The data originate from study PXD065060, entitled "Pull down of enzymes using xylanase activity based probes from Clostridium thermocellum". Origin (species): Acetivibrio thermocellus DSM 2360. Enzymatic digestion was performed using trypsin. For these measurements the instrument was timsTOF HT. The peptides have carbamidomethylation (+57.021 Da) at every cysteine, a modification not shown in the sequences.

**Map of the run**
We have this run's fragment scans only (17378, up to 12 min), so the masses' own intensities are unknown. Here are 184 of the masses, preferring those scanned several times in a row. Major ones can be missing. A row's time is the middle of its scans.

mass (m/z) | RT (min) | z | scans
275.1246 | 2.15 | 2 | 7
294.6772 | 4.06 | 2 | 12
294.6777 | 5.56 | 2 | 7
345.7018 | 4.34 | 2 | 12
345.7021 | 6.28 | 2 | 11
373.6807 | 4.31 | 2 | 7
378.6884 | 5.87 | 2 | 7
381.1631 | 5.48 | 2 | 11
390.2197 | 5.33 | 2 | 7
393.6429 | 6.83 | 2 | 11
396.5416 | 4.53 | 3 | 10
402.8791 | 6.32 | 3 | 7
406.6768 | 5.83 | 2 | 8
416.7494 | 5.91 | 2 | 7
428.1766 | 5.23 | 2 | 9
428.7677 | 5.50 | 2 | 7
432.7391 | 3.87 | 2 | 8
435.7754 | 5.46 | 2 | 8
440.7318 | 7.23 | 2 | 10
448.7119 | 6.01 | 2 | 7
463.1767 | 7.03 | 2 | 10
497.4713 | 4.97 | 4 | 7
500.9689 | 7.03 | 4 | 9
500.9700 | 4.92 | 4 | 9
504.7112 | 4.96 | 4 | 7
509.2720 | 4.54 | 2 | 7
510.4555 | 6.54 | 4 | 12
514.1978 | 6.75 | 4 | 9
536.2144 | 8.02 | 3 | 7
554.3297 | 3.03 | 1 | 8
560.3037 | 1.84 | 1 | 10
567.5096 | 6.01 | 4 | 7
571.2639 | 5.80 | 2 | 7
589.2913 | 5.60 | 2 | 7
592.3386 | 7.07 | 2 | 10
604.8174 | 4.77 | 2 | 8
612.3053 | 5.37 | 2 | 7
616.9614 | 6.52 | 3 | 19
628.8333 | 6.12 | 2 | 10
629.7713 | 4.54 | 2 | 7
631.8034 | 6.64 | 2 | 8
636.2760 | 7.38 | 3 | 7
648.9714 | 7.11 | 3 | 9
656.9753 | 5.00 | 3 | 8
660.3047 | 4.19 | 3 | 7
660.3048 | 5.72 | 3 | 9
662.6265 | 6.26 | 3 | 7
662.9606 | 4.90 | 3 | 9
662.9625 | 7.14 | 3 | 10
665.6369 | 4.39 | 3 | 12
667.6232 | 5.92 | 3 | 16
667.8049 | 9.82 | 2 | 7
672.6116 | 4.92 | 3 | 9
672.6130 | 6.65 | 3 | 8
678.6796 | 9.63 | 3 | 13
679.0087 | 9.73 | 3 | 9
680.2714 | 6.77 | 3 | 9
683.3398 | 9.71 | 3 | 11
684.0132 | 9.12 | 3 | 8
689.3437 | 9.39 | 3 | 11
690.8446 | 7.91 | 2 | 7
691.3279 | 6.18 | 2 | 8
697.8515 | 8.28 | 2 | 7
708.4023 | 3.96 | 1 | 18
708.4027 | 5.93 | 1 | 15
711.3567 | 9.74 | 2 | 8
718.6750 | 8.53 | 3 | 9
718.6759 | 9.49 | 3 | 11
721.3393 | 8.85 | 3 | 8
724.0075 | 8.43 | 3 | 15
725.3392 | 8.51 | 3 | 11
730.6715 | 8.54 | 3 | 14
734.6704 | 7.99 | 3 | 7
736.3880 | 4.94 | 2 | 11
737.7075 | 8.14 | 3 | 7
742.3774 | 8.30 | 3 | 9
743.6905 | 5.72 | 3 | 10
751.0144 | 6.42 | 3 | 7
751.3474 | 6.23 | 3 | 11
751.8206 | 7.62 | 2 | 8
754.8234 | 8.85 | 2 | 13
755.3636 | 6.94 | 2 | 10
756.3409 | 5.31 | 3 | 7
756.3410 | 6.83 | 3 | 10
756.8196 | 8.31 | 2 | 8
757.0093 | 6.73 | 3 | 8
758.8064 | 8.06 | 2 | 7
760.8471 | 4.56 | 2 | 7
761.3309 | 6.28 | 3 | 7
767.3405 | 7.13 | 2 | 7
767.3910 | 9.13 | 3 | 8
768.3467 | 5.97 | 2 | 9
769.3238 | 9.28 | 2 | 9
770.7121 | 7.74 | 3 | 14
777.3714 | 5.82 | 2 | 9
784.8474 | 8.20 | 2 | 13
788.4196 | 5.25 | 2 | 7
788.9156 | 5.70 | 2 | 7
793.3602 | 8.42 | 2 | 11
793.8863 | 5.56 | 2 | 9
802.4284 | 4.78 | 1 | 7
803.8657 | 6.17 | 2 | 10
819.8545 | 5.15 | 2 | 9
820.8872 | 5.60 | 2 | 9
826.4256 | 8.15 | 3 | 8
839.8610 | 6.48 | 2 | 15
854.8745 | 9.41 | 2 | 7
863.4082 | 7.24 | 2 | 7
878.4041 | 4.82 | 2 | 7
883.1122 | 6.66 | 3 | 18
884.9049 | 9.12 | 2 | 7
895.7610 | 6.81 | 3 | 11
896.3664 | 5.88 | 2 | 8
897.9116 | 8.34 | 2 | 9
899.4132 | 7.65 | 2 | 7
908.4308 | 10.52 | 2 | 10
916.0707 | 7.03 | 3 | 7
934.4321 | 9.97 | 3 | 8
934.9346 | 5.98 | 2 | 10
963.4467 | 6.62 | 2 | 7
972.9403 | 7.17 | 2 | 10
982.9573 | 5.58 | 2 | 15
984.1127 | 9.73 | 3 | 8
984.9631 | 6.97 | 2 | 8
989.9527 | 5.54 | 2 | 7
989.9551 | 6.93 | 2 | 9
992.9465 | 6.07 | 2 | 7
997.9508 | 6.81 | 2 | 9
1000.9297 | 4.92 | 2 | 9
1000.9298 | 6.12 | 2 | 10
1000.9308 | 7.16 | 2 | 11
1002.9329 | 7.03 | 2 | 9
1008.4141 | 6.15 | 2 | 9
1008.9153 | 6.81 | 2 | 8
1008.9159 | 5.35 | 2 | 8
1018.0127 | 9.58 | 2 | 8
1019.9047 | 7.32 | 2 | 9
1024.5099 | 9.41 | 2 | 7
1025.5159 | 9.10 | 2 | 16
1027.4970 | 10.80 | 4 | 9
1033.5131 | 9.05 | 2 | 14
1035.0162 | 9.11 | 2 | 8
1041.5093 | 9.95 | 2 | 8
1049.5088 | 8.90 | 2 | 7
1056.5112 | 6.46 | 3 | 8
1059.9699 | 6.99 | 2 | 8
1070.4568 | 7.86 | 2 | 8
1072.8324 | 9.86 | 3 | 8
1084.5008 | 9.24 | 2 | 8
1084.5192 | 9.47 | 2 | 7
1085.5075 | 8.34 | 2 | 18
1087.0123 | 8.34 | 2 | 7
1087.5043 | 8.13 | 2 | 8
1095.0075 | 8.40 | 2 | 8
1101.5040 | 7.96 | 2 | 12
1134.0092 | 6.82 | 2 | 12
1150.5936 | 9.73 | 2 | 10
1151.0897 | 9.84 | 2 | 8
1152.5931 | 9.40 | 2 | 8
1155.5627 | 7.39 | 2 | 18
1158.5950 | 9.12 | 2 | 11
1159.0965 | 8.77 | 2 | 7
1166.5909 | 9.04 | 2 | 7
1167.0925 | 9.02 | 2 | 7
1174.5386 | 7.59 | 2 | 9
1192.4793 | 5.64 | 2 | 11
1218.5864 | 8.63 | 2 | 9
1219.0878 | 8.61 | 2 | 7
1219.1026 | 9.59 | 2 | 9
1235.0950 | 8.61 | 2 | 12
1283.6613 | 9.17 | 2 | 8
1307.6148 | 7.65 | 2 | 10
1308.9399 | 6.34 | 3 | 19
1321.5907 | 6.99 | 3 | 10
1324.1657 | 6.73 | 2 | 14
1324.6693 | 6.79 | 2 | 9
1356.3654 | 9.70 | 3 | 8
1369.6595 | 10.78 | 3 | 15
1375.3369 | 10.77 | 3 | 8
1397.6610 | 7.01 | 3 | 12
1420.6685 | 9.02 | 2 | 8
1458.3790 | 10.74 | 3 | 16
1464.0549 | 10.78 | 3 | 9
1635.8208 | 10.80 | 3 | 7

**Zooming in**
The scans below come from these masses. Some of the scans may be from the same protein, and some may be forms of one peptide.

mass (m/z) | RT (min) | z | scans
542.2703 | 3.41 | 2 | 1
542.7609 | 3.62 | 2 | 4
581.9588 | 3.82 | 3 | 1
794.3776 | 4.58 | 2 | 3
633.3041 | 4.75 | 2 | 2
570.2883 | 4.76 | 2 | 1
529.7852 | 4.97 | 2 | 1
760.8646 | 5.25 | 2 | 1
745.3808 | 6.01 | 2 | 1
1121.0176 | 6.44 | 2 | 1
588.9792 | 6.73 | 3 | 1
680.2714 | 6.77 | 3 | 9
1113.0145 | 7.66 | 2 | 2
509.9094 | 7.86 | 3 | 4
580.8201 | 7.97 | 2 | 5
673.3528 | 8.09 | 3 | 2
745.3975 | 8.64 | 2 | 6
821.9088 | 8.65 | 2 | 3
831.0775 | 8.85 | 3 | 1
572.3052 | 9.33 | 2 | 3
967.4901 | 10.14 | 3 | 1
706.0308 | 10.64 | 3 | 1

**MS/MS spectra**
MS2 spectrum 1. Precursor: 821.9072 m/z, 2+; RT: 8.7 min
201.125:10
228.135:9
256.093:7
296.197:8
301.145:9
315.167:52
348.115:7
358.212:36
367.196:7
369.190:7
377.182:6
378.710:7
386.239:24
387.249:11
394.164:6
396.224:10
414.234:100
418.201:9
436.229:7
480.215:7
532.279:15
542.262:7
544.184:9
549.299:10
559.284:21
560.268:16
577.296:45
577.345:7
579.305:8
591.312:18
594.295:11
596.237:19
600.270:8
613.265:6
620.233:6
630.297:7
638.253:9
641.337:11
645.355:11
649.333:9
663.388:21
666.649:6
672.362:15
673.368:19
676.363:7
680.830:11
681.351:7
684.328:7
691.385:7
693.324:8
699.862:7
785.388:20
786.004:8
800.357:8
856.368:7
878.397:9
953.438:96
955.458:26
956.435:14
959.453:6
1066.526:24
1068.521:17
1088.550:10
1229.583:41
Marked peaks:
* 358.212 = y_3
* 693.324 = y_6
* 856.368 = y_7
* 953.438 = y_8
* 1066.526 = y_9
* 1229.583 = y_10
* 201.125 = b_2
* 315.167 = b_3
* 414.234 = b_4
* 577.296 = b_5
* 396.224 = b_4-H2O
* 559.284 = b_5-H2O
* 560.268 = b_5-NH3
* 672.362 = b_6-H2O
* 673.368 = b_6-NH3
* 386.239 = a_4
* 228.135 = internal-LN
* 377.182 = internal-NVY
* 596.237 = internal-PYGYD
First choice: SLNVYLPYGYDPNK - 0.99

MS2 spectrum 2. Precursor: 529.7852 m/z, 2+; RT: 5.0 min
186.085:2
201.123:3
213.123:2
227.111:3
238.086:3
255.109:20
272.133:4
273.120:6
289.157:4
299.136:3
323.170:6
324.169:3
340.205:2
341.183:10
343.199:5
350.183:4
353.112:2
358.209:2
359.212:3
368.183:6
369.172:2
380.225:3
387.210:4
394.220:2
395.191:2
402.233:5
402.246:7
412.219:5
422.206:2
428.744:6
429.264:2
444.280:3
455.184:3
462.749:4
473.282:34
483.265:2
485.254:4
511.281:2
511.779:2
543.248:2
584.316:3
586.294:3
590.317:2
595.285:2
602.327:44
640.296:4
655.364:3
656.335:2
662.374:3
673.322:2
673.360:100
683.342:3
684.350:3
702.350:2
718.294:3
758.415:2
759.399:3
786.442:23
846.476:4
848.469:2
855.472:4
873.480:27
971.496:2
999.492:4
Marked peaks:
* 289.157 = y_2
* 402.246 = y_3
* 473.282 = y_4
* 602.327 = y_5
* 673.360 = y_6
* 786.442 = y_7
* 873.480 = y_8
* 186.085 = b_2
* 273.120 = b_3
* 586.294 = b_6
* 272.133 = y_2-NH3
* 584.316 = y_5-H2O
* 655.364 = y_6-H2O
* 656.335 = y_6-NH3
* 855.472 = y_8-H2O
* 485.254 = y_9-H2O 2+
* 255.109 = b_3-H2O
* 369.172 = b_4-NH3
* 640.296 = b_7-NH3
* 201.123 = internal-SI
First choice: ANSIAEAINR - 0.99

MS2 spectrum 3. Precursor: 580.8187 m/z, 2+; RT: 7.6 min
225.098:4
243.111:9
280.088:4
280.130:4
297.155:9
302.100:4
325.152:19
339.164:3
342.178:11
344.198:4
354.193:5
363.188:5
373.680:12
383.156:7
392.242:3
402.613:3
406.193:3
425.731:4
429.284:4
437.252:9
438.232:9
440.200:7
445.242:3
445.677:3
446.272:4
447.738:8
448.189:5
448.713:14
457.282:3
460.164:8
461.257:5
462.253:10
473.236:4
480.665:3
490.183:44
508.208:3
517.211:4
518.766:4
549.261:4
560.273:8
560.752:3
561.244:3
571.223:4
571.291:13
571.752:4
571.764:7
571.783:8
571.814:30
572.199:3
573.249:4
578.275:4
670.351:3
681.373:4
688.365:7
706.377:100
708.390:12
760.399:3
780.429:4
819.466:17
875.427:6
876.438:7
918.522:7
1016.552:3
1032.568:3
Marked peaks:
* 363.188 = y_3
* 462.253 = y_4
* 706.377 = y_6
* 819.466 = y_7
* 918.522 = y_8
* 1032.568 = y_9
* 243.111 = b_2
* 342.178 = b_3
* 688.365 = y_6-H2O
* 225.098 = b_2-H2O
* 325.152 = b_3-NH3
* 437.252 = b_4-H2O
* 438.232 = b_4-NH3
* 681.373 = b_6-H2O
* 780.429 = b_7-H2O
* 571.814 = parent-H2O 2+
* 344.198 = internal-PFV
* 457.282 = internal-VIPF
* 473.236 = internal-PFVE
* 560.273 = internal-PFVES
First choice: QNVIPFVESK - 0.99

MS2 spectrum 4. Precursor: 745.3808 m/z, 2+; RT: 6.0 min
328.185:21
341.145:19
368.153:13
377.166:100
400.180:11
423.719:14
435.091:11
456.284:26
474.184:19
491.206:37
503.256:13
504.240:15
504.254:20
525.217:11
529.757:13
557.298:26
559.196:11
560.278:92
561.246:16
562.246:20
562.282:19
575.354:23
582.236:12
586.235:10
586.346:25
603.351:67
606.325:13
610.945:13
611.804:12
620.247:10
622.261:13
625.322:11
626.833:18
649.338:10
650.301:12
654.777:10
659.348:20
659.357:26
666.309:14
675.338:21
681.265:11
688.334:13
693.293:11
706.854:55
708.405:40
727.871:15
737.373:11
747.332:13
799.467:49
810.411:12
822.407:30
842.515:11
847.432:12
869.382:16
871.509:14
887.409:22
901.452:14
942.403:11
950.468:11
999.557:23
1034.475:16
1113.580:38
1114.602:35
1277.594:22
Marked peaks:
* 377.166 = y_4
* 491.206 = y_5
* 620.247 = y_6
* 887.409 = y_9
* 1034.475 = y_10
* 1277.594 = y_12
* 328.185 = b_3
* 456.284 = b_4
* 603.351 = b_5
* 799.467 = b_7
* 999.557 = b_9
* 1113.580 = b_10
* 557.298 = b_10 2+
* 649.338 = b_12 2+
* 474.184 = y_5-NH3
* 575.354 = a_5
* 341.145 = internal-ENP
First choice: VIDKFPVAENPSSS - 0.99

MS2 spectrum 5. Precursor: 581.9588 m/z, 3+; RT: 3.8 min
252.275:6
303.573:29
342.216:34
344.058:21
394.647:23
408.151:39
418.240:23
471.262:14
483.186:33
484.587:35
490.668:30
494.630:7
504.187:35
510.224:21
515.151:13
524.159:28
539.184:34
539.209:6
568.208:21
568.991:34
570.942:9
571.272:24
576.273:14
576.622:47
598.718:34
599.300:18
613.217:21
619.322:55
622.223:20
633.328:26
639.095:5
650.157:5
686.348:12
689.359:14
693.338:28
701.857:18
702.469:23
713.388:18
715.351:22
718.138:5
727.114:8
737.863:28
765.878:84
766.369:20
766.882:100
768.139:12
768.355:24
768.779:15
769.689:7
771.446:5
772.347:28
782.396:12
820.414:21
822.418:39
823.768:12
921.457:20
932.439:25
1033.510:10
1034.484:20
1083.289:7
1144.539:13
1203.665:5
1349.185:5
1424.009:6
Marked peaks:
* 418.240 = y_3
* 689.359 = y_6
* 932.439 = y_8
* 1033.510 = y_9
* 701.857 = y_12 2+
* 765.878 = y_14 2+
* 471.262 = y_4-H2O
* 1144.539 = y_10-NH3
* 693.338 = y_12-NH3 2+
* 576.273 = parent-NH3 3+
First choice: NVGAQLQTDQAEADKR - 0.90

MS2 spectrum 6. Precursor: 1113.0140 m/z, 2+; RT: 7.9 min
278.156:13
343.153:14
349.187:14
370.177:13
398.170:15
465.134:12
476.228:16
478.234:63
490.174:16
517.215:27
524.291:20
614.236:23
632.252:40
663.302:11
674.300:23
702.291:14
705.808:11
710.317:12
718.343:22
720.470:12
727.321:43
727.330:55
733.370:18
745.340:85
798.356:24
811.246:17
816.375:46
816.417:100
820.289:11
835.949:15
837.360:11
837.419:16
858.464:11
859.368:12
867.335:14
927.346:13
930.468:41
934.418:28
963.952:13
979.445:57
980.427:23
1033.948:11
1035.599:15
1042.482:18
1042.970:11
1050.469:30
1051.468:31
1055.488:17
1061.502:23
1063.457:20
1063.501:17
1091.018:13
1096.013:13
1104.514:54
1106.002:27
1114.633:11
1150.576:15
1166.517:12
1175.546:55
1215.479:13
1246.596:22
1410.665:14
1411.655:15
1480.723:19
Marked peaks:
* 278.156 = y_2
* 349.187 = y_3
* 478.234 = y_4
* 816.417 = y_7
* 930.468 = y_8
* 1061.502 = y_9
* 1175.546 = y_10
* 1246.596 = y_11
* 517.215 = b_6
* 632.252 = b_7
* 745.340 = b_8
* 816.375 = b_9
* 979.445 = b_10
* 1050.469 = b_11
* 370.177 = b_5-H2O
* 614.236 = b_7-H2O
* 727.330 = b_8-H2O
* 798.356 = b_9-H2O
* 1104.514 = parent-NH3 2+
* 1051.468 = b_11 iso1
First choice: AATGSEDIAYANMNPQIEAMK - 0.99

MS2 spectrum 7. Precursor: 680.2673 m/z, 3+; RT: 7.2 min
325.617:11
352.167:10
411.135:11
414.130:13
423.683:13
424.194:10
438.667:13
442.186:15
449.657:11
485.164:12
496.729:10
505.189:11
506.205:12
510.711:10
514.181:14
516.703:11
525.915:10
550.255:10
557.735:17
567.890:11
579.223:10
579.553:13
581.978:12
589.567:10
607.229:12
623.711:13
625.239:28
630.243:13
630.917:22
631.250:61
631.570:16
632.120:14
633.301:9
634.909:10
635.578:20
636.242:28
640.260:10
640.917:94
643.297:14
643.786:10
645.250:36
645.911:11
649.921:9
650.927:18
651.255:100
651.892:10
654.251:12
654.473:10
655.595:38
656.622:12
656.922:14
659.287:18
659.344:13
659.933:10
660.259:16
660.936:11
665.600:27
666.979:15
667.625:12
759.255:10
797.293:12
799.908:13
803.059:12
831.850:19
Marked peaks: -
First choice: none found

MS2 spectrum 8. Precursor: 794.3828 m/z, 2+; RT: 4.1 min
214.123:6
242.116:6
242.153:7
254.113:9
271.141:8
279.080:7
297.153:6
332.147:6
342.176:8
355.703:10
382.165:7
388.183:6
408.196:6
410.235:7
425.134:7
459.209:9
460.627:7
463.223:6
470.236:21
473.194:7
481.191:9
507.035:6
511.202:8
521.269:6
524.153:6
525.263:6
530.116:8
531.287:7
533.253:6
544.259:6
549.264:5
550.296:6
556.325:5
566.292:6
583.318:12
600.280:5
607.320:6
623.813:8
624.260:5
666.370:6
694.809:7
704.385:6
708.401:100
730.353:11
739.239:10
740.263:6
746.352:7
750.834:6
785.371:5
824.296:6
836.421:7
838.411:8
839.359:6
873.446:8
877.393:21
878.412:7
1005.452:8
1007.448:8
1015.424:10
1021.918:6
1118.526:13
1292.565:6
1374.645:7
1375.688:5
Marked peaks:
* 533.253 = y_5
* 877.393 = y_8
* 1005.452 = y_9
* 1118.526 = y_10
* 1374.645 = y_13
* 214.123 = b_2
* 271.141 = b_3
* 342.176 = b_4
* 470.236 = b_5
* 583.318 = b_6
* 254.113 = b_3-NH3
* 566.292 = b_6-NH3
* 785.371 = parent-H2O 2+
First choice: NVGAQLQTDQAEADK - 0.99

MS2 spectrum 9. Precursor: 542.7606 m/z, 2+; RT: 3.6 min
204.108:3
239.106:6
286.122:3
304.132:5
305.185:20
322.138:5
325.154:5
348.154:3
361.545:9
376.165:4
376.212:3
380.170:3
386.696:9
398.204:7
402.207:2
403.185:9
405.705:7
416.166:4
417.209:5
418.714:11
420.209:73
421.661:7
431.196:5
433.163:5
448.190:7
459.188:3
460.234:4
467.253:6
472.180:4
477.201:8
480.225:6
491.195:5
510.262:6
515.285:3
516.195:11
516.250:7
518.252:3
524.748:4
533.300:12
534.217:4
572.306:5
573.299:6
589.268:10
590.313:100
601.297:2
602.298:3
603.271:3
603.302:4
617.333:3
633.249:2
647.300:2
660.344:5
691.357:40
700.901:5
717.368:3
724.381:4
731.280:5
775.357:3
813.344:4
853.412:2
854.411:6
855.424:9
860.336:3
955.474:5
Marked peaks:
* 305.185 = y_3
* 420.209 = y_4
* 533.300 = y_5
* 590.313 = y_6
* 691.357 = y_7
* 854.411 = y_8
* 955.474 = y_9
* 403.185 = y_4-NH3
* 515.285 = y_5-H2O
* 572.306 = y_6-H2O
* 573.299 = y_6-NH3
* 418.714 = y_8-H2O 2+
* 477.201 = b_4-H2O
* 534.217 = b_5-H2O
* 647.300 = b_6-H2O
* 304.132 = internal-YTG-H2O
* 322.138 = internal-YTG
First choice: ETYTGIN(deam)GTK - 0.99

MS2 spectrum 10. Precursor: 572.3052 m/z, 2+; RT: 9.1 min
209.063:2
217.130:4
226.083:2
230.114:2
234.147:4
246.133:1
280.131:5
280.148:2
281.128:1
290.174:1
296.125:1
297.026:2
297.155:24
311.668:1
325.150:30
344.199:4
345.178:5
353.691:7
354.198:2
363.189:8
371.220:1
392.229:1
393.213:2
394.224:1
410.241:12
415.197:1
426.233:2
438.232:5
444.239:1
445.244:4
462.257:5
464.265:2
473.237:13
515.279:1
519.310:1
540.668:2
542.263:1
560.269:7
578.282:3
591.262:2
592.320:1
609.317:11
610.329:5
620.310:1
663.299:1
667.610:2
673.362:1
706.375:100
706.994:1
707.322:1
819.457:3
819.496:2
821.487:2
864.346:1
Against scan 3, the neutral mass is about 17.03 Da lighter. The peaks in common include scan 3's y_3, y_4, y_6 and y_7. Moved by the same mass: that scan's b_2 to 226.083, b_3 to 325.150.
Marked peaks:
* 234.147 = y_2
* 363.189 = y_3
* 462.257 = y_4
* 609.317 = y_5
* 706.375 = y_6
* 353.691 = y_6 2+
* 819.457 = y_7
* 410.241 = y_7 2+
* 226.083 = b_2
* 325.150 = b_3
* 438.232 = b_4
* 345.178 = y_3-H2O
* 444.239 = y_4-H2O
* 297.155 = a_3
* 344.199 = internal-PFV
* 473.237 = internal-PFVE
* 560.269 = internal-PFVES
First choice: (pyro)-QNVIPFVESK - 0.99

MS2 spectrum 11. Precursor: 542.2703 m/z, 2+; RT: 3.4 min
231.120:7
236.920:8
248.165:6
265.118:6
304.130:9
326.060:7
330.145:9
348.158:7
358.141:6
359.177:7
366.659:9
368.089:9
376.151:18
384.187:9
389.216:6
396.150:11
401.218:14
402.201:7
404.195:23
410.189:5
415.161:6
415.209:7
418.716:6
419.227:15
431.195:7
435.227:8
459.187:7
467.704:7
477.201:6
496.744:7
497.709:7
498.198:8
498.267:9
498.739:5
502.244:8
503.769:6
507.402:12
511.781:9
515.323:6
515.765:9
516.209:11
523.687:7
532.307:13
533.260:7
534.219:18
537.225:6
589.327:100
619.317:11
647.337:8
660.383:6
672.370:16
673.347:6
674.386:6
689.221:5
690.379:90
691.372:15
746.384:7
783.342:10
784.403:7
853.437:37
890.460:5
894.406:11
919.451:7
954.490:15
Compared with scan 9, this peptide measures about 0.98 Da lighter. Shifted by that mass: scan 9's y_4 to 419.227, y_5 to 532.307, y_6 to 589.327, y_7 to 690.379, y_8 to 853.437.
Marked peaks:
* 248.165 = y_2
* 419.227 = y_4
* 532.307 = y_5
* 589.327 = y_6
* 690.379 = y_7
* 853.437 = y_8
* 954.490 = y_9
* 401.218 = y_4-H2O
* 402.201 = y_4-NH3
* 672.370 = y_7-H2O
* 673.347 = y_7-NH3
* 418.716 = y_8-NH3 2+
* 376.151 = b_3-H2O
* 477.201 = b_4-H2O
* 534.219 = b_5-H2O
* 533.260 = parent-H2O 2+
* 265.118 = internal-TY
* 435.227 = internal-YTGI
First choice: ETYTGINGTK - 0.99

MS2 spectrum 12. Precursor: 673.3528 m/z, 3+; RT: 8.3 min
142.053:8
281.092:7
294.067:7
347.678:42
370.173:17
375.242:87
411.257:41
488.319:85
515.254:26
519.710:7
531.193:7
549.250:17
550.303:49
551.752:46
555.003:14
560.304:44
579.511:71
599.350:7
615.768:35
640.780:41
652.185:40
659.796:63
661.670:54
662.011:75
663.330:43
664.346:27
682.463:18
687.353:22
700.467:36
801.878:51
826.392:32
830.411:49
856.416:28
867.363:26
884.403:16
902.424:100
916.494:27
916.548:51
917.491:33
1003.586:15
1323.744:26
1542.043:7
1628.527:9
Marked peaks:
* 375.242 = y_3
* 488.319 = y_4
* 700.467 = y_6
* 916.548 = y_8
* 1003.586 = y_9
* 916.494 = y_17 2+
* 551.752 = b_11 2+
* 659.796 = b_13 2+
* 682.463 = y_6-H2O
* 550.303 = y_10-H2O 2+
* 884.403 = b_9-NH3
First choice: ADVDKN(deam)GSINSTDVLLLSR - 0.75

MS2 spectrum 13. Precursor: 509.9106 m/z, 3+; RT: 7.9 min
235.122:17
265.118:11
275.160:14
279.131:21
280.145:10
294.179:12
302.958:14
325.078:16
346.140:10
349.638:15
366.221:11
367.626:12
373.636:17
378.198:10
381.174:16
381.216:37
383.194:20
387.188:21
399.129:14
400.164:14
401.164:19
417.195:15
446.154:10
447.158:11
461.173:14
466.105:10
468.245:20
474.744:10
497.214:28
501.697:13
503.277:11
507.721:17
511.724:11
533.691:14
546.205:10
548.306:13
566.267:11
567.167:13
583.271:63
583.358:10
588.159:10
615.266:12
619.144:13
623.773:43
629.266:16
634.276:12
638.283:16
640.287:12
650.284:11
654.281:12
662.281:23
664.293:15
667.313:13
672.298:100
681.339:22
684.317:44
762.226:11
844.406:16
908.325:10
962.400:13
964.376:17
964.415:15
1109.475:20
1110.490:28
Marked peaks:
* 381.216 = y_3
* 583.271 = y_5
* 684.317 = y_6
* 962.400 = y_8
* 1109.475 = y_9
* 623.773 = y_10 2+
* 672.298 = y_11 2+
* 681.339 = b_6
* 844.406 = b_7
* 615.266 = y_10-NH3 2+
* 548.306 = b_5-H2O
* 400.164 = internal-HFD
* 497.214 = internal-PHFD
First choice: ALPHFDYTSDFSK - 0.99

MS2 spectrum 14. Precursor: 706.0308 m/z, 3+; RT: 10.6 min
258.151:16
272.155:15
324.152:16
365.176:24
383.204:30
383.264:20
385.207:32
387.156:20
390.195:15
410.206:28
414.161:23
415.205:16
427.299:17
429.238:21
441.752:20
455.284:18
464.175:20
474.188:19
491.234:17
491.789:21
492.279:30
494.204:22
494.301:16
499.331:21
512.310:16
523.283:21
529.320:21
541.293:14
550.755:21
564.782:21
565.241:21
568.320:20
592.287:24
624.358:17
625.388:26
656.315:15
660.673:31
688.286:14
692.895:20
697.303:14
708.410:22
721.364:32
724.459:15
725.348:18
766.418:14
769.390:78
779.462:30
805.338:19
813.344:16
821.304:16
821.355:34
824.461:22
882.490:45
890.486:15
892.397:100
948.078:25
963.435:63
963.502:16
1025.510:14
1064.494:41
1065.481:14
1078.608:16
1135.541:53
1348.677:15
Marked peaks:
* 390.195 = y_3
* 592.287 = y_5
* 821.355 = y_7
* 892.397 = y_8
* 963.435 = y_9
* 1064.494 = y_10
* 1135.541 = y_11
* 541.293 = b_5
* 882.490 = b_8
* 410.206 = b_4-H2O
* 523.283 = b_5-H2O
* 383.264 = internal-GIIV
* 455.284 = internal-IIVE
First choice: EQGIIVELVATAADNTTNEK - 0.90

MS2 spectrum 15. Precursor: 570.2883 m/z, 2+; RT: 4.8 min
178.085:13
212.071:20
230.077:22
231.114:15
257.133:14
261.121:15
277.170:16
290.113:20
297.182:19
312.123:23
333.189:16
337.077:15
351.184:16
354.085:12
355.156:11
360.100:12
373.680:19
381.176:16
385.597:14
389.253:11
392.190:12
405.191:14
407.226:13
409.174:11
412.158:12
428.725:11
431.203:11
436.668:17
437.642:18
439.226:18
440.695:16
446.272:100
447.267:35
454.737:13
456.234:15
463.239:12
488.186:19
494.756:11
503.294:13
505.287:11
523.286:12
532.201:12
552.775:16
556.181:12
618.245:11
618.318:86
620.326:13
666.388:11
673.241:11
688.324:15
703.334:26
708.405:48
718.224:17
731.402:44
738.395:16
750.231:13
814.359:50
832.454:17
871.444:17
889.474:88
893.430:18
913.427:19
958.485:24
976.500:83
Marked peaks:
* 389.253 = y_3
* 503.294 = y_4
* 618.318 = y_5
* 731.402 = y_6
* 832.454 = y_7
* 889.474 = y_8
* 976.500 = y_9
* 409.174 = b_4
* 958.485 = y_9-H2O
* 290.113 = b_3-H2O
* 381.176 = a_4
First choice: YSGTIDNITR - 0.99

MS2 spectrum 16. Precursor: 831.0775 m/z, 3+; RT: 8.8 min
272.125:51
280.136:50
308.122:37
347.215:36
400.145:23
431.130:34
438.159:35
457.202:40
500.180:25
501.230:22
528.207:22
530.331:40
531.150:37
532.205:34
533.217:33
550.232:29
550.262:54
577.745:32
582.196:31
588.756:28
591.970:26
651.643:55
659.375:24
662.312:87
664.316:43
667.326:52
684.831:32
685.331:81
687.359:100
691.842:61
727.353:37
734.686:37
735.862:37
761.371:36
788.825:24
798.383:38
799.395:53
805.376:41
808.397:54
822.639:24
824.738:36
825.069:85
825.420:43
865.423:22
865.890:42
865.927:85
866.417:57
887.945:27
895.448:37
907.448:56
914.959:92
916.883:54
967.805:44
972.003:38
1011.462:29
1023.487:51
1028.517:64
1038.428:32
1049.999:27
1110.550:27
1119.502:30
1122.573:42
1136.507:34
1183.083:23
Marked peaks:
* 1023.487 = y_9
* 1122.573 = y_10
* 808.397 = y_15 2+
* 865.423 = y_16 2+
* 914.959 = y_17 2+
* 1028.517 = y_19 2+
* 272.125 = b_3
* 662.312 = b_6
* 761.371 = b_7
* 684.831 = b_13 2+
* 735.862 = y_13-NH3 2+
* 799.395 = y_15-H2O 2+
* 532.205 = b_5-NH3
* 895.448 = b_17-NH3 2+
* 824.738 = parent-H2O 3+
* 825.069 = parent-NH3 3+
* 685.331 = b_13 2+ iso1
* 865.927 = y_16 2+ iso1
First choice: VN(deam)GYNLVNAGDIHVEPITAYSDK with an M+1 precursor - 0.55

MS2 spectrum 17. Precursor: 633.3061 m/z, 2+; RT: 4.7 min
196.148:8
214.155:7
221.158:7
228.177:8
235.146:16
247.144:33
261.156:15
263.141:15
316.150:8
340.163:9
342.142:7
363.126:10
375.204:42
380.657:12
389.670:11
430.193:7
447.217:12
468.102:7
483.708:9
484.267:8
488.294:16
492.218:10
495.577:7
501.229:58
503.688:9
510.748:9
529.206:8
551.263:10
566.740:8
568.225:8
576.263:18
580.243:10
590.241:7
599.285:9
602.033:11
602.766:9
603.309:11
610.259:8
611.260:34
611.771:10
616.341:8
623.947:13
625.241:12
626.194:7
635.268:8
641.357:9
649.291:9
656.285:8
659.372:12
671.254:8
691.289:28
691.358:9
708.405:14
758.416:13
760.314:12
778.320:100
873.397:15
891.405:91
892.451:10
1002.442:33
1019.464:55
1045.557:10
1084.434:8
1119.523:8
Marked peaks:
* 261.156 = y_2
* 447.217 = y_4
* 576.263 = y_5
* 691.289 = y_6
* 778.320 = y_7
* 891.405 = y_8
* 1019.464 = y_9
* 247.144 = b_2
* 375.204 = b_3
* 430.193 = y_4-NH3
* 760.314 = y_7-H2O
* 380.657 = y_7-H2O 2+
* 873.397 = y_8-H2O
* 1002.442 = y_9-NH3
* 501.229 = y_9-H2O 2+
* 551.263 = y_10-NH3 2+
* 316.150 = internal-LSD
First choice: FVQLSDEDANK - 0.99

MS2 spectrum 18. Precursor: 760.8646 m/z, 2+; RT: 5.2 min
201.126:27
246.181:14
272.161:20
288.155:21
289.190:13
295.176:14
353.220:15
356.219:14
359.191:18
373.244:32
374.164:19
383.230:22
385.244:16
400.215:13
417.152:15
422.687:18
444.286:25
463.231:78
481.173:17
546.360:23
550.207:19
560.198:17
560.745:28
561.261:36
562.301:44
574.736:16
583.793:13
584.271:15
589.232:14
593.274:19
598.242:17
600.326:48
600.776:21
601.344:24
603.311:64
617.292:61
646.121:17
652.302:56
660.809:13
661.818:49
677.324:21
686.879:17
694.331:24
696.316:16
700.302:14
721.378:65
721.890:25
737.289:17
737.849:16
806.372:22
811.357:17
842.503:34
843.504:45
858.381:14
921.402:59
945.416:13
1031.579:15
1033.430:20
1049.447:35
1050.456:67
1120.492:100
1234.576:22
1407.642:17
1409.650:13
Marked peaks:
* 246.181 = y_2
* 463.231 = y_4
* 562.301 = y_5
* 677.324 = y_6
* 806.372 = y_7
* 921.402 = y_8
* 1049.447 = y_9
* 1120.492 = y_10
* 560.745 = y_10 2+
* 617.292 = y_11 2+
* 660.809 = y_12 2+
* 1407.642 = y_13
* 201.126 = b_2
* 288.155 = b_3
* 600.326 = b_6
* 652.302 = y_12-NH3 2+
* 383.230 = b_4-H2O
* 272.161 = internal-SLA
* 359.191 = internal-SSLA
* 400.215 = internal-SLAQ
First choice: ISSLAQDEDVGCVK - 0.99

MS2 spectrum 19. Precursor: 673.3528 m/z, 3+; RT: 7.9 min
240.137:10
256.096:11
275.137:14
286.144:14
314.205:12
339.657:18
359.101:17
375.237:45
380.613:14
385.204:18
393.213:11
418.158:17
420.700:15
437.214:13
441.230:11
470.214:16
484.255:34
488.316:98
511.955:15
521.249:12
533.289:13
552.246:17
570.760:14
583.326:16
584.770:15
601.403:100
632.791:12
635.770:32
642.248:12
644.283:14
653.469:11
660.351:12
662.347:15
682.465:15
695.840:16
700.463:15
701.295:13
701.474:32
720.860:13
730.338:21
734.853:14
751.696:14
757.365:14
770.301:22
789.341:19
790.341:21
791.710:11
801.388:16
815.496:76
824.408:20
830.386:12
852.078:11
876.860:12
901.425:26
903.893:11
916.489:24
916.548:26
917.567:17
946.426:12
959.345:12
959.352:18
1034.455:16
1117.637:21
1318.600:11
Marked peaks:
* 375.237 = y_3
* 488.316 = y_4
* 601.403 = y_5
* 700.463 = y_6
* 815.496 = y_7
* 916.548 = y_8
* 1117.637 = y_10
* 916.489 = y_17 2+
* 286.144 = b_3
* 644.283 = b_6
* 901.425 = b_9
* 1318.600 = b_13
* 682.465 = y_6-H2O
* 757.365 = b_15-NH3 2+
* 314.205 = internal-LLS
* 418.158 = internal-NSTD
First choice: ADVDKN(deam)GSINSTDVLLLSR - 0.90

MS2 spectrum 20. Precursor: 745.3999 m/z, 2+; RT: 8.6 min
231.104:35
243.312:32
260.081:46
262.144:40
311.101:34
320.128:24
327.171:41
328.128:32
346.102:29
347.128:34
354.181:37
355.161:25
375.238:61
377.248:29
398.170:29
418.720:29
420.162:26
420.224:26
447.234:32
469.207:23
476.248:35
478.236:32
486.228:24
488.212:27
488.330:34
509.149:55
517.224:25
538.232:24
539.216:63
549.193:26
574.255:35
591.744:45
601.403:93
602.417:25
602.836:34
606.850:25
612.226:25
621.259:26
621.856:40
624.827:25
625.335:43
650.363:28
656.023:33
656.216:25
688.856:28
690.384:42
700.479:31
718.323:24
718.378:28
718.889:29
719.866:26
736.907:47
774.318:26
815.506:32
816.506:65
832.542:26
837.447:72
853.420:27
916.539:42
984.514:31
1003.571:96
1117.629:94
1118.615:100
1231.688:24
Marked peaks:
* 375.238 = y_3
* 488.330 = y_4
* 601.403 = y_5
* 700.479 = y_6
* 815.506 = y_7
* 916.539 = y_8
* 1003.571 = y_9
* 1118.615 = y_10
* 1231.688 = y_11
* 574.255 = b_6
* 354.181 = b_4-H2O
* 355.161 = b_4-NH3
* 469.207 = b_5-H2O
First choice: NGSIN(deam)STDVLLLSR - 0.45 / N(deam)GSINSTDVLLLSR - 0.35 / NGSINSTDVLLLSR with an M+1 precursor - 0.15

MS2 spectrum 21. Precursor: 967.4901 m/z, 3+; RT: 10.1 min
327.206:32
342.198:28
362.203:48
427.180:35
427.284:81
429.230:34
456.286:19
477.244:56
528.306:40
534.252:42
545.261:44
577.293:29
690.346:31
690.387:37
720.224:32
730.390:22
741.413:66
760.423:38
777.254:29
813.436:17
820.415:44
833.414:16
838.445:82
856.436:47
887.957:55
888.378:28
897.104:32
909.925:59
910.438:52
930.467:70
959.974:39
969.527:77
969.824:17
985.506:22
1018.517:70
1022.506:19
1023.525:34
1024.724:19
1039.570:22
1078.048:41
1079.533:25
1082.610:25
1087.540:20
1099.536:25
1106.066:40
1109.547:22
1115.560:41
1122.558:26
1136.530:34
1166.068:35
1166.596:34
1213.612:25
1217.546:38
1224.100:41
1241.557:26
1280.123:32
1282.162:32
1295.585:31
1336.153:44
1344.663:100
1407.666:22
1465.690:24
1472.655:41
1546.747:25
Marked peaks:
* 362.203 = y_3
* 577.293 = y_5
* 690.387 = y_6
* 1099.536 = y_9
* 909.925 = y_15 2+
* 1122.558 = y_19 2+
* 1166.068 = y_20 2+
* 1280.123 = y_22 2+
* 1344.663 = y_23 2+
* 342.198 = b_3
* 856.436 = b_8
* 969.527 = b_9
* 1082.610 = b_10
* 1106.066 = b_19 2+
* 820.415 = y_7-NH3
* 1078.048 = y_18-H2O 2+
* 1336.153 = y_23-NH3 2+
* 838.445 = b_8-H2O
* 1023.525 = b_18-H2O 2+
First choice: IVELDSAQIIPTKDDYDFFITNTNK - 0.90

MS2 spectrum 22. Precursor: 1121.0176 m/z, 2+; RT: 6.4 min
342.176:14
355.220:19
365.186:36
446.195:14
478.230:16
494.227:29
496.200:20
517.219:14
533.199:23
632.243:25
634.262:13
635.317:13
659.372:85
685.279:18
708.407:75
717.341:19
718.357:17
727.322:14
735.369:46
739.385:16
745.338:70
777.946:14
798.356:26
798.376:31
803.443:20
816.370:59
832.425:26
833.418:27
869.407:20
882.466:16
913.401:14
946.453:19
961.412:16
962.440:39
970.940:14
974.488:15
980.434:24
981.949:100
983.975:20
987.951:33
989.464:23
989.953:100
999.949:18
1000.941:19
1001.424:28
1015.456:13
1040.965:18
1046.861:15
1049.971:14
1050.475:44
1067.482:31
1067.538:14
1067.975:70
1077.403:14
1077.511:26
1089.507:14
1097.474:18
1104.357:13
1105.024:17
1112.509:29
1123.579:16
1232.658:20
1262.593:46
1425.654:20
Compared with scan 6, this peptide measures about 16.01 Da heavier. Shared peaks include that scan's b_6, b_7, b_8, b_9 and b_11. Shifted by that mass: scan 6's y_3 to 365.186, y_7 to 832.425, y_9 to 1077.511, y_11 to 1262.593.
Marked peaks:
* 365.186 = y_3
* 494.227 = y_4
* 735.369 = y_6
* 832.425 = y_7
* 946.453 = y_8
* 1077.511 = y_9
* 1262.593 = y_11
* 1425.654 = y_12
* 970.940 = y_17 2+
* 1049.971 = y_19 2+
* 517.219 = b_6
* 632.243 = b_7
* 745.338 = b_8
* 816.370 = b_9
* 1050.475 = b_11
* 718.357 = y_6-NH3
* 882.466 = y_8-CH4SO
* 962.440 = y_17-NH3 2+
* 1040.965 = y_19-H2O 2+
* 727.322 = b_8-H2O
* 798.356 = b_9-H2O
* 961.412 = b_10-H2O
* 717.341 = a_8
* 1112.509 = parent-NH3 2+
First choice: AATGSEDIAYANMNPQIEAM(ox)K - 0.99

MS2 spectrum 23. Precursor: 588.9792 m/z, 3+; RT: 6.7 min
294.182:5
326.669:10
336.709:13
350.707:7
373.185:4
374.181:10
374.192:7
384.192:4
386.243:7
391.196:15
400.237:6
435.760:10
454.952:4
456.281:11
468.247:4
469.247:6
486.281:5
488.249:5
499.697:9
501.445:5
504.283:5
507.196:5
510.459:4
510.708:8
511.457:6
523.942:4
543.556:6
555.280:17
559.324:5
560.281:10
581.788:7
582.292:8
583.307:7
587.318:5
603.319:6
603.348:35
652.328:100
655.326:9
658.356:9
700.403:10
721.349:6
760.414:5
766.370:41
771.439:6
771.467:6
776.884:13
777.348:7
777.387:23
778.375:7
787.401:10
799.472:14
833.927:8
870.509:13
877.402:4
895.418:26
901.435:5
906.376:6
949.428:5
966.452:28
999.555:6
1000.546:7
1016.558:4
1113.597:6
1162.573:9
Against scan 4, this peptide measures about 275.17 Da heavier. Shared peaks include that scan's b_4, b_5, b_7, b_9 and b_10. Moved by the same mass: that scan's y_4 to 652.328 (y_6 here), y_5 to 766.370 (y_7 here), y_6 to 895.418 (y_8 here), y_9 to 1162.573 (y_11 here).
Marked peaks:
* 294.182 = y_2
* 468.247 = y_4
* 555.280 = y_5
* 652.328 = y_6
* 326.669 = y_6 2+
* 766.370 = y_7
* 895.418 = y_8
* 966.452 = y_9
* 1162.573 = y_11
* 581.788 = y_11 2+
* 655.326 = y_12 2+
* 776.884 = y_14 2+
* 456.281 = b_4
* 603.348 = b_5
* 700.403 = b_6
* 350.707 = b_6 2+
* 799.472 = b_7
* 400.237 = b_7 2+
* 870.509 = b_8
* 435.760 = b_8 2+
* 999.555 = b_9
* 1113.597 = b_10
* 877.402 = y_8-H2O
* 949.428 = y_9-NH3
* 583.307 = parent-NH3 3+
* 391.196 = internal-DKF
* 488.249 = internal-DKFP
* 504.283 = internal-IDKF
* 582.292 = y_11 2+ iso1
* 777.387 = y_14 2+ iso1
First choice: VIDKFPVAENPSSSFK - 0.99

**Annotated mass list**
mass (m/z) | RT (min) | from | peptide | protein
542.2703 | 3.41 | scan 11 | ETYTGINGTK | Beta-xylanase (A3DDW7)
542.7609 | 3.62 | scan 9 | ETYTGIN(deam)GTK | Beta-xylanase (A3DDW7)
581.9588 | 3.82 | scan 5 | NVGAQLQTDQAEADKR | floA
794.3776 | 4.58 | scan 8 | NVGAQLQTDQAEADK | floA
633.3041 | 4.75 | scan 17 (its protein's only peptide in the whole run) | FVQLSDEDANK | Rubredoxin-type Fe(Cys)4 protein (A3DBH5) (rests on one peptide)
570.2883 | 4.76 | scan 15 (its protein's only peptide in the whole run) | YSGTIDNITR | Uncharacterized protein (A3DF75) (rests on one peptide)
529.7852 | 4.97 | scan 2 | ANSIAEAINR | Beta-xylanase (A3DDW7)
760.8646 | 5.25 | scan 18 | ISSLAQDEDVGCVK | Carbohydrate-binding CenC domain protein (A3DJ75)
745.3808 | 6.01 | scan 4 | VIDKFPVAENPSSS | Beta-xylanase (A3DDW7)
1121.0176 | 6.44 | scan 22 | AATGSEDIAYANMNPQIEAM(ox)K | Beta-xylanase (A3DDW7)
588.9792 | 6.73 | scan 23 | VIDKFPVAENPSSSFK | Beta-xylanase (A3DDW7)
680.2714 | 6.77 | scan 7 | unknown | -
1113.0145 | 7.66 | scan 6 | AATGSEDIAYANMNPQIEAMK | Beta-xylanase (A3DDW7)
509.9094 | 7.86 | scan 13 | ALPHFDYTSDFSK | Beta-xylanase (A3DDW7)
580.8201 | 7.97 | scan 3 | QNVIPFVESK | Beta-xylanase (A3DDW7)
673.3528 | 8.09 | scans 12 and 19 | ADVDKN(deam)GSINSTDVLLLSR | Beta-xylanase (A3DDW7)
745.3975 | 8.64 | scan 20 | NGSIN(deam)STDVLLLSR (modification uncertain) | Beta-xylanase (A3DDW7)
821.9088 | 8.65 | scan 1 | SLNVYLPYGYDPNK | Beta-xylanase (A3DDW7)
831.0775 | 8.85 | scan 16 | VN(deam)GYNLVNAGDIHVEPITAYSDK with an M+1 precursor (uncertain) | Lipoprotein (A3DFQ2), if the peptide is right
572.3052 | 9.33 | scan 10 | (pyro)-QNVIPFVESK | Beta-xylanase (A3DDW7)
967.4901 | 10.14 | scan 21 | IVELDSAQIIPTKDDYDFFITNTNK | Lipoprotein (A3DFQ2)
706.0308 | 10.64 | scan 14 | EQGIIVELVATAADNTTNEK | Lipoprotein (A3DFQ2)

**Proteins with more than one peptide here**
- Scans 1, 2, 3, 4, 6, 9, 10, 11, 13, 19, 20, 22 and 23: 10 peptides of Beta-xylanase (Cthe_0912, A3DDW7). These scans cover residues 767-785, 790-805, 832-855, 919-928, 991-1000 and 1012-1045 of its 1077 residues. Scan 12 may belong here too.
- Scans 5 and 8: 2 peptides of Flotillin-like protein FloA (floA, A3DDR3). These scans cover residues 228-243 of its 329 residues.
- Scans 14 and 21: 2 peptides of Lipoprotein (Cthe_1555, A3DFQ2). These scans cover residues 78-97 and 203-227 of its 294 residues. Scan 16 may belong here too.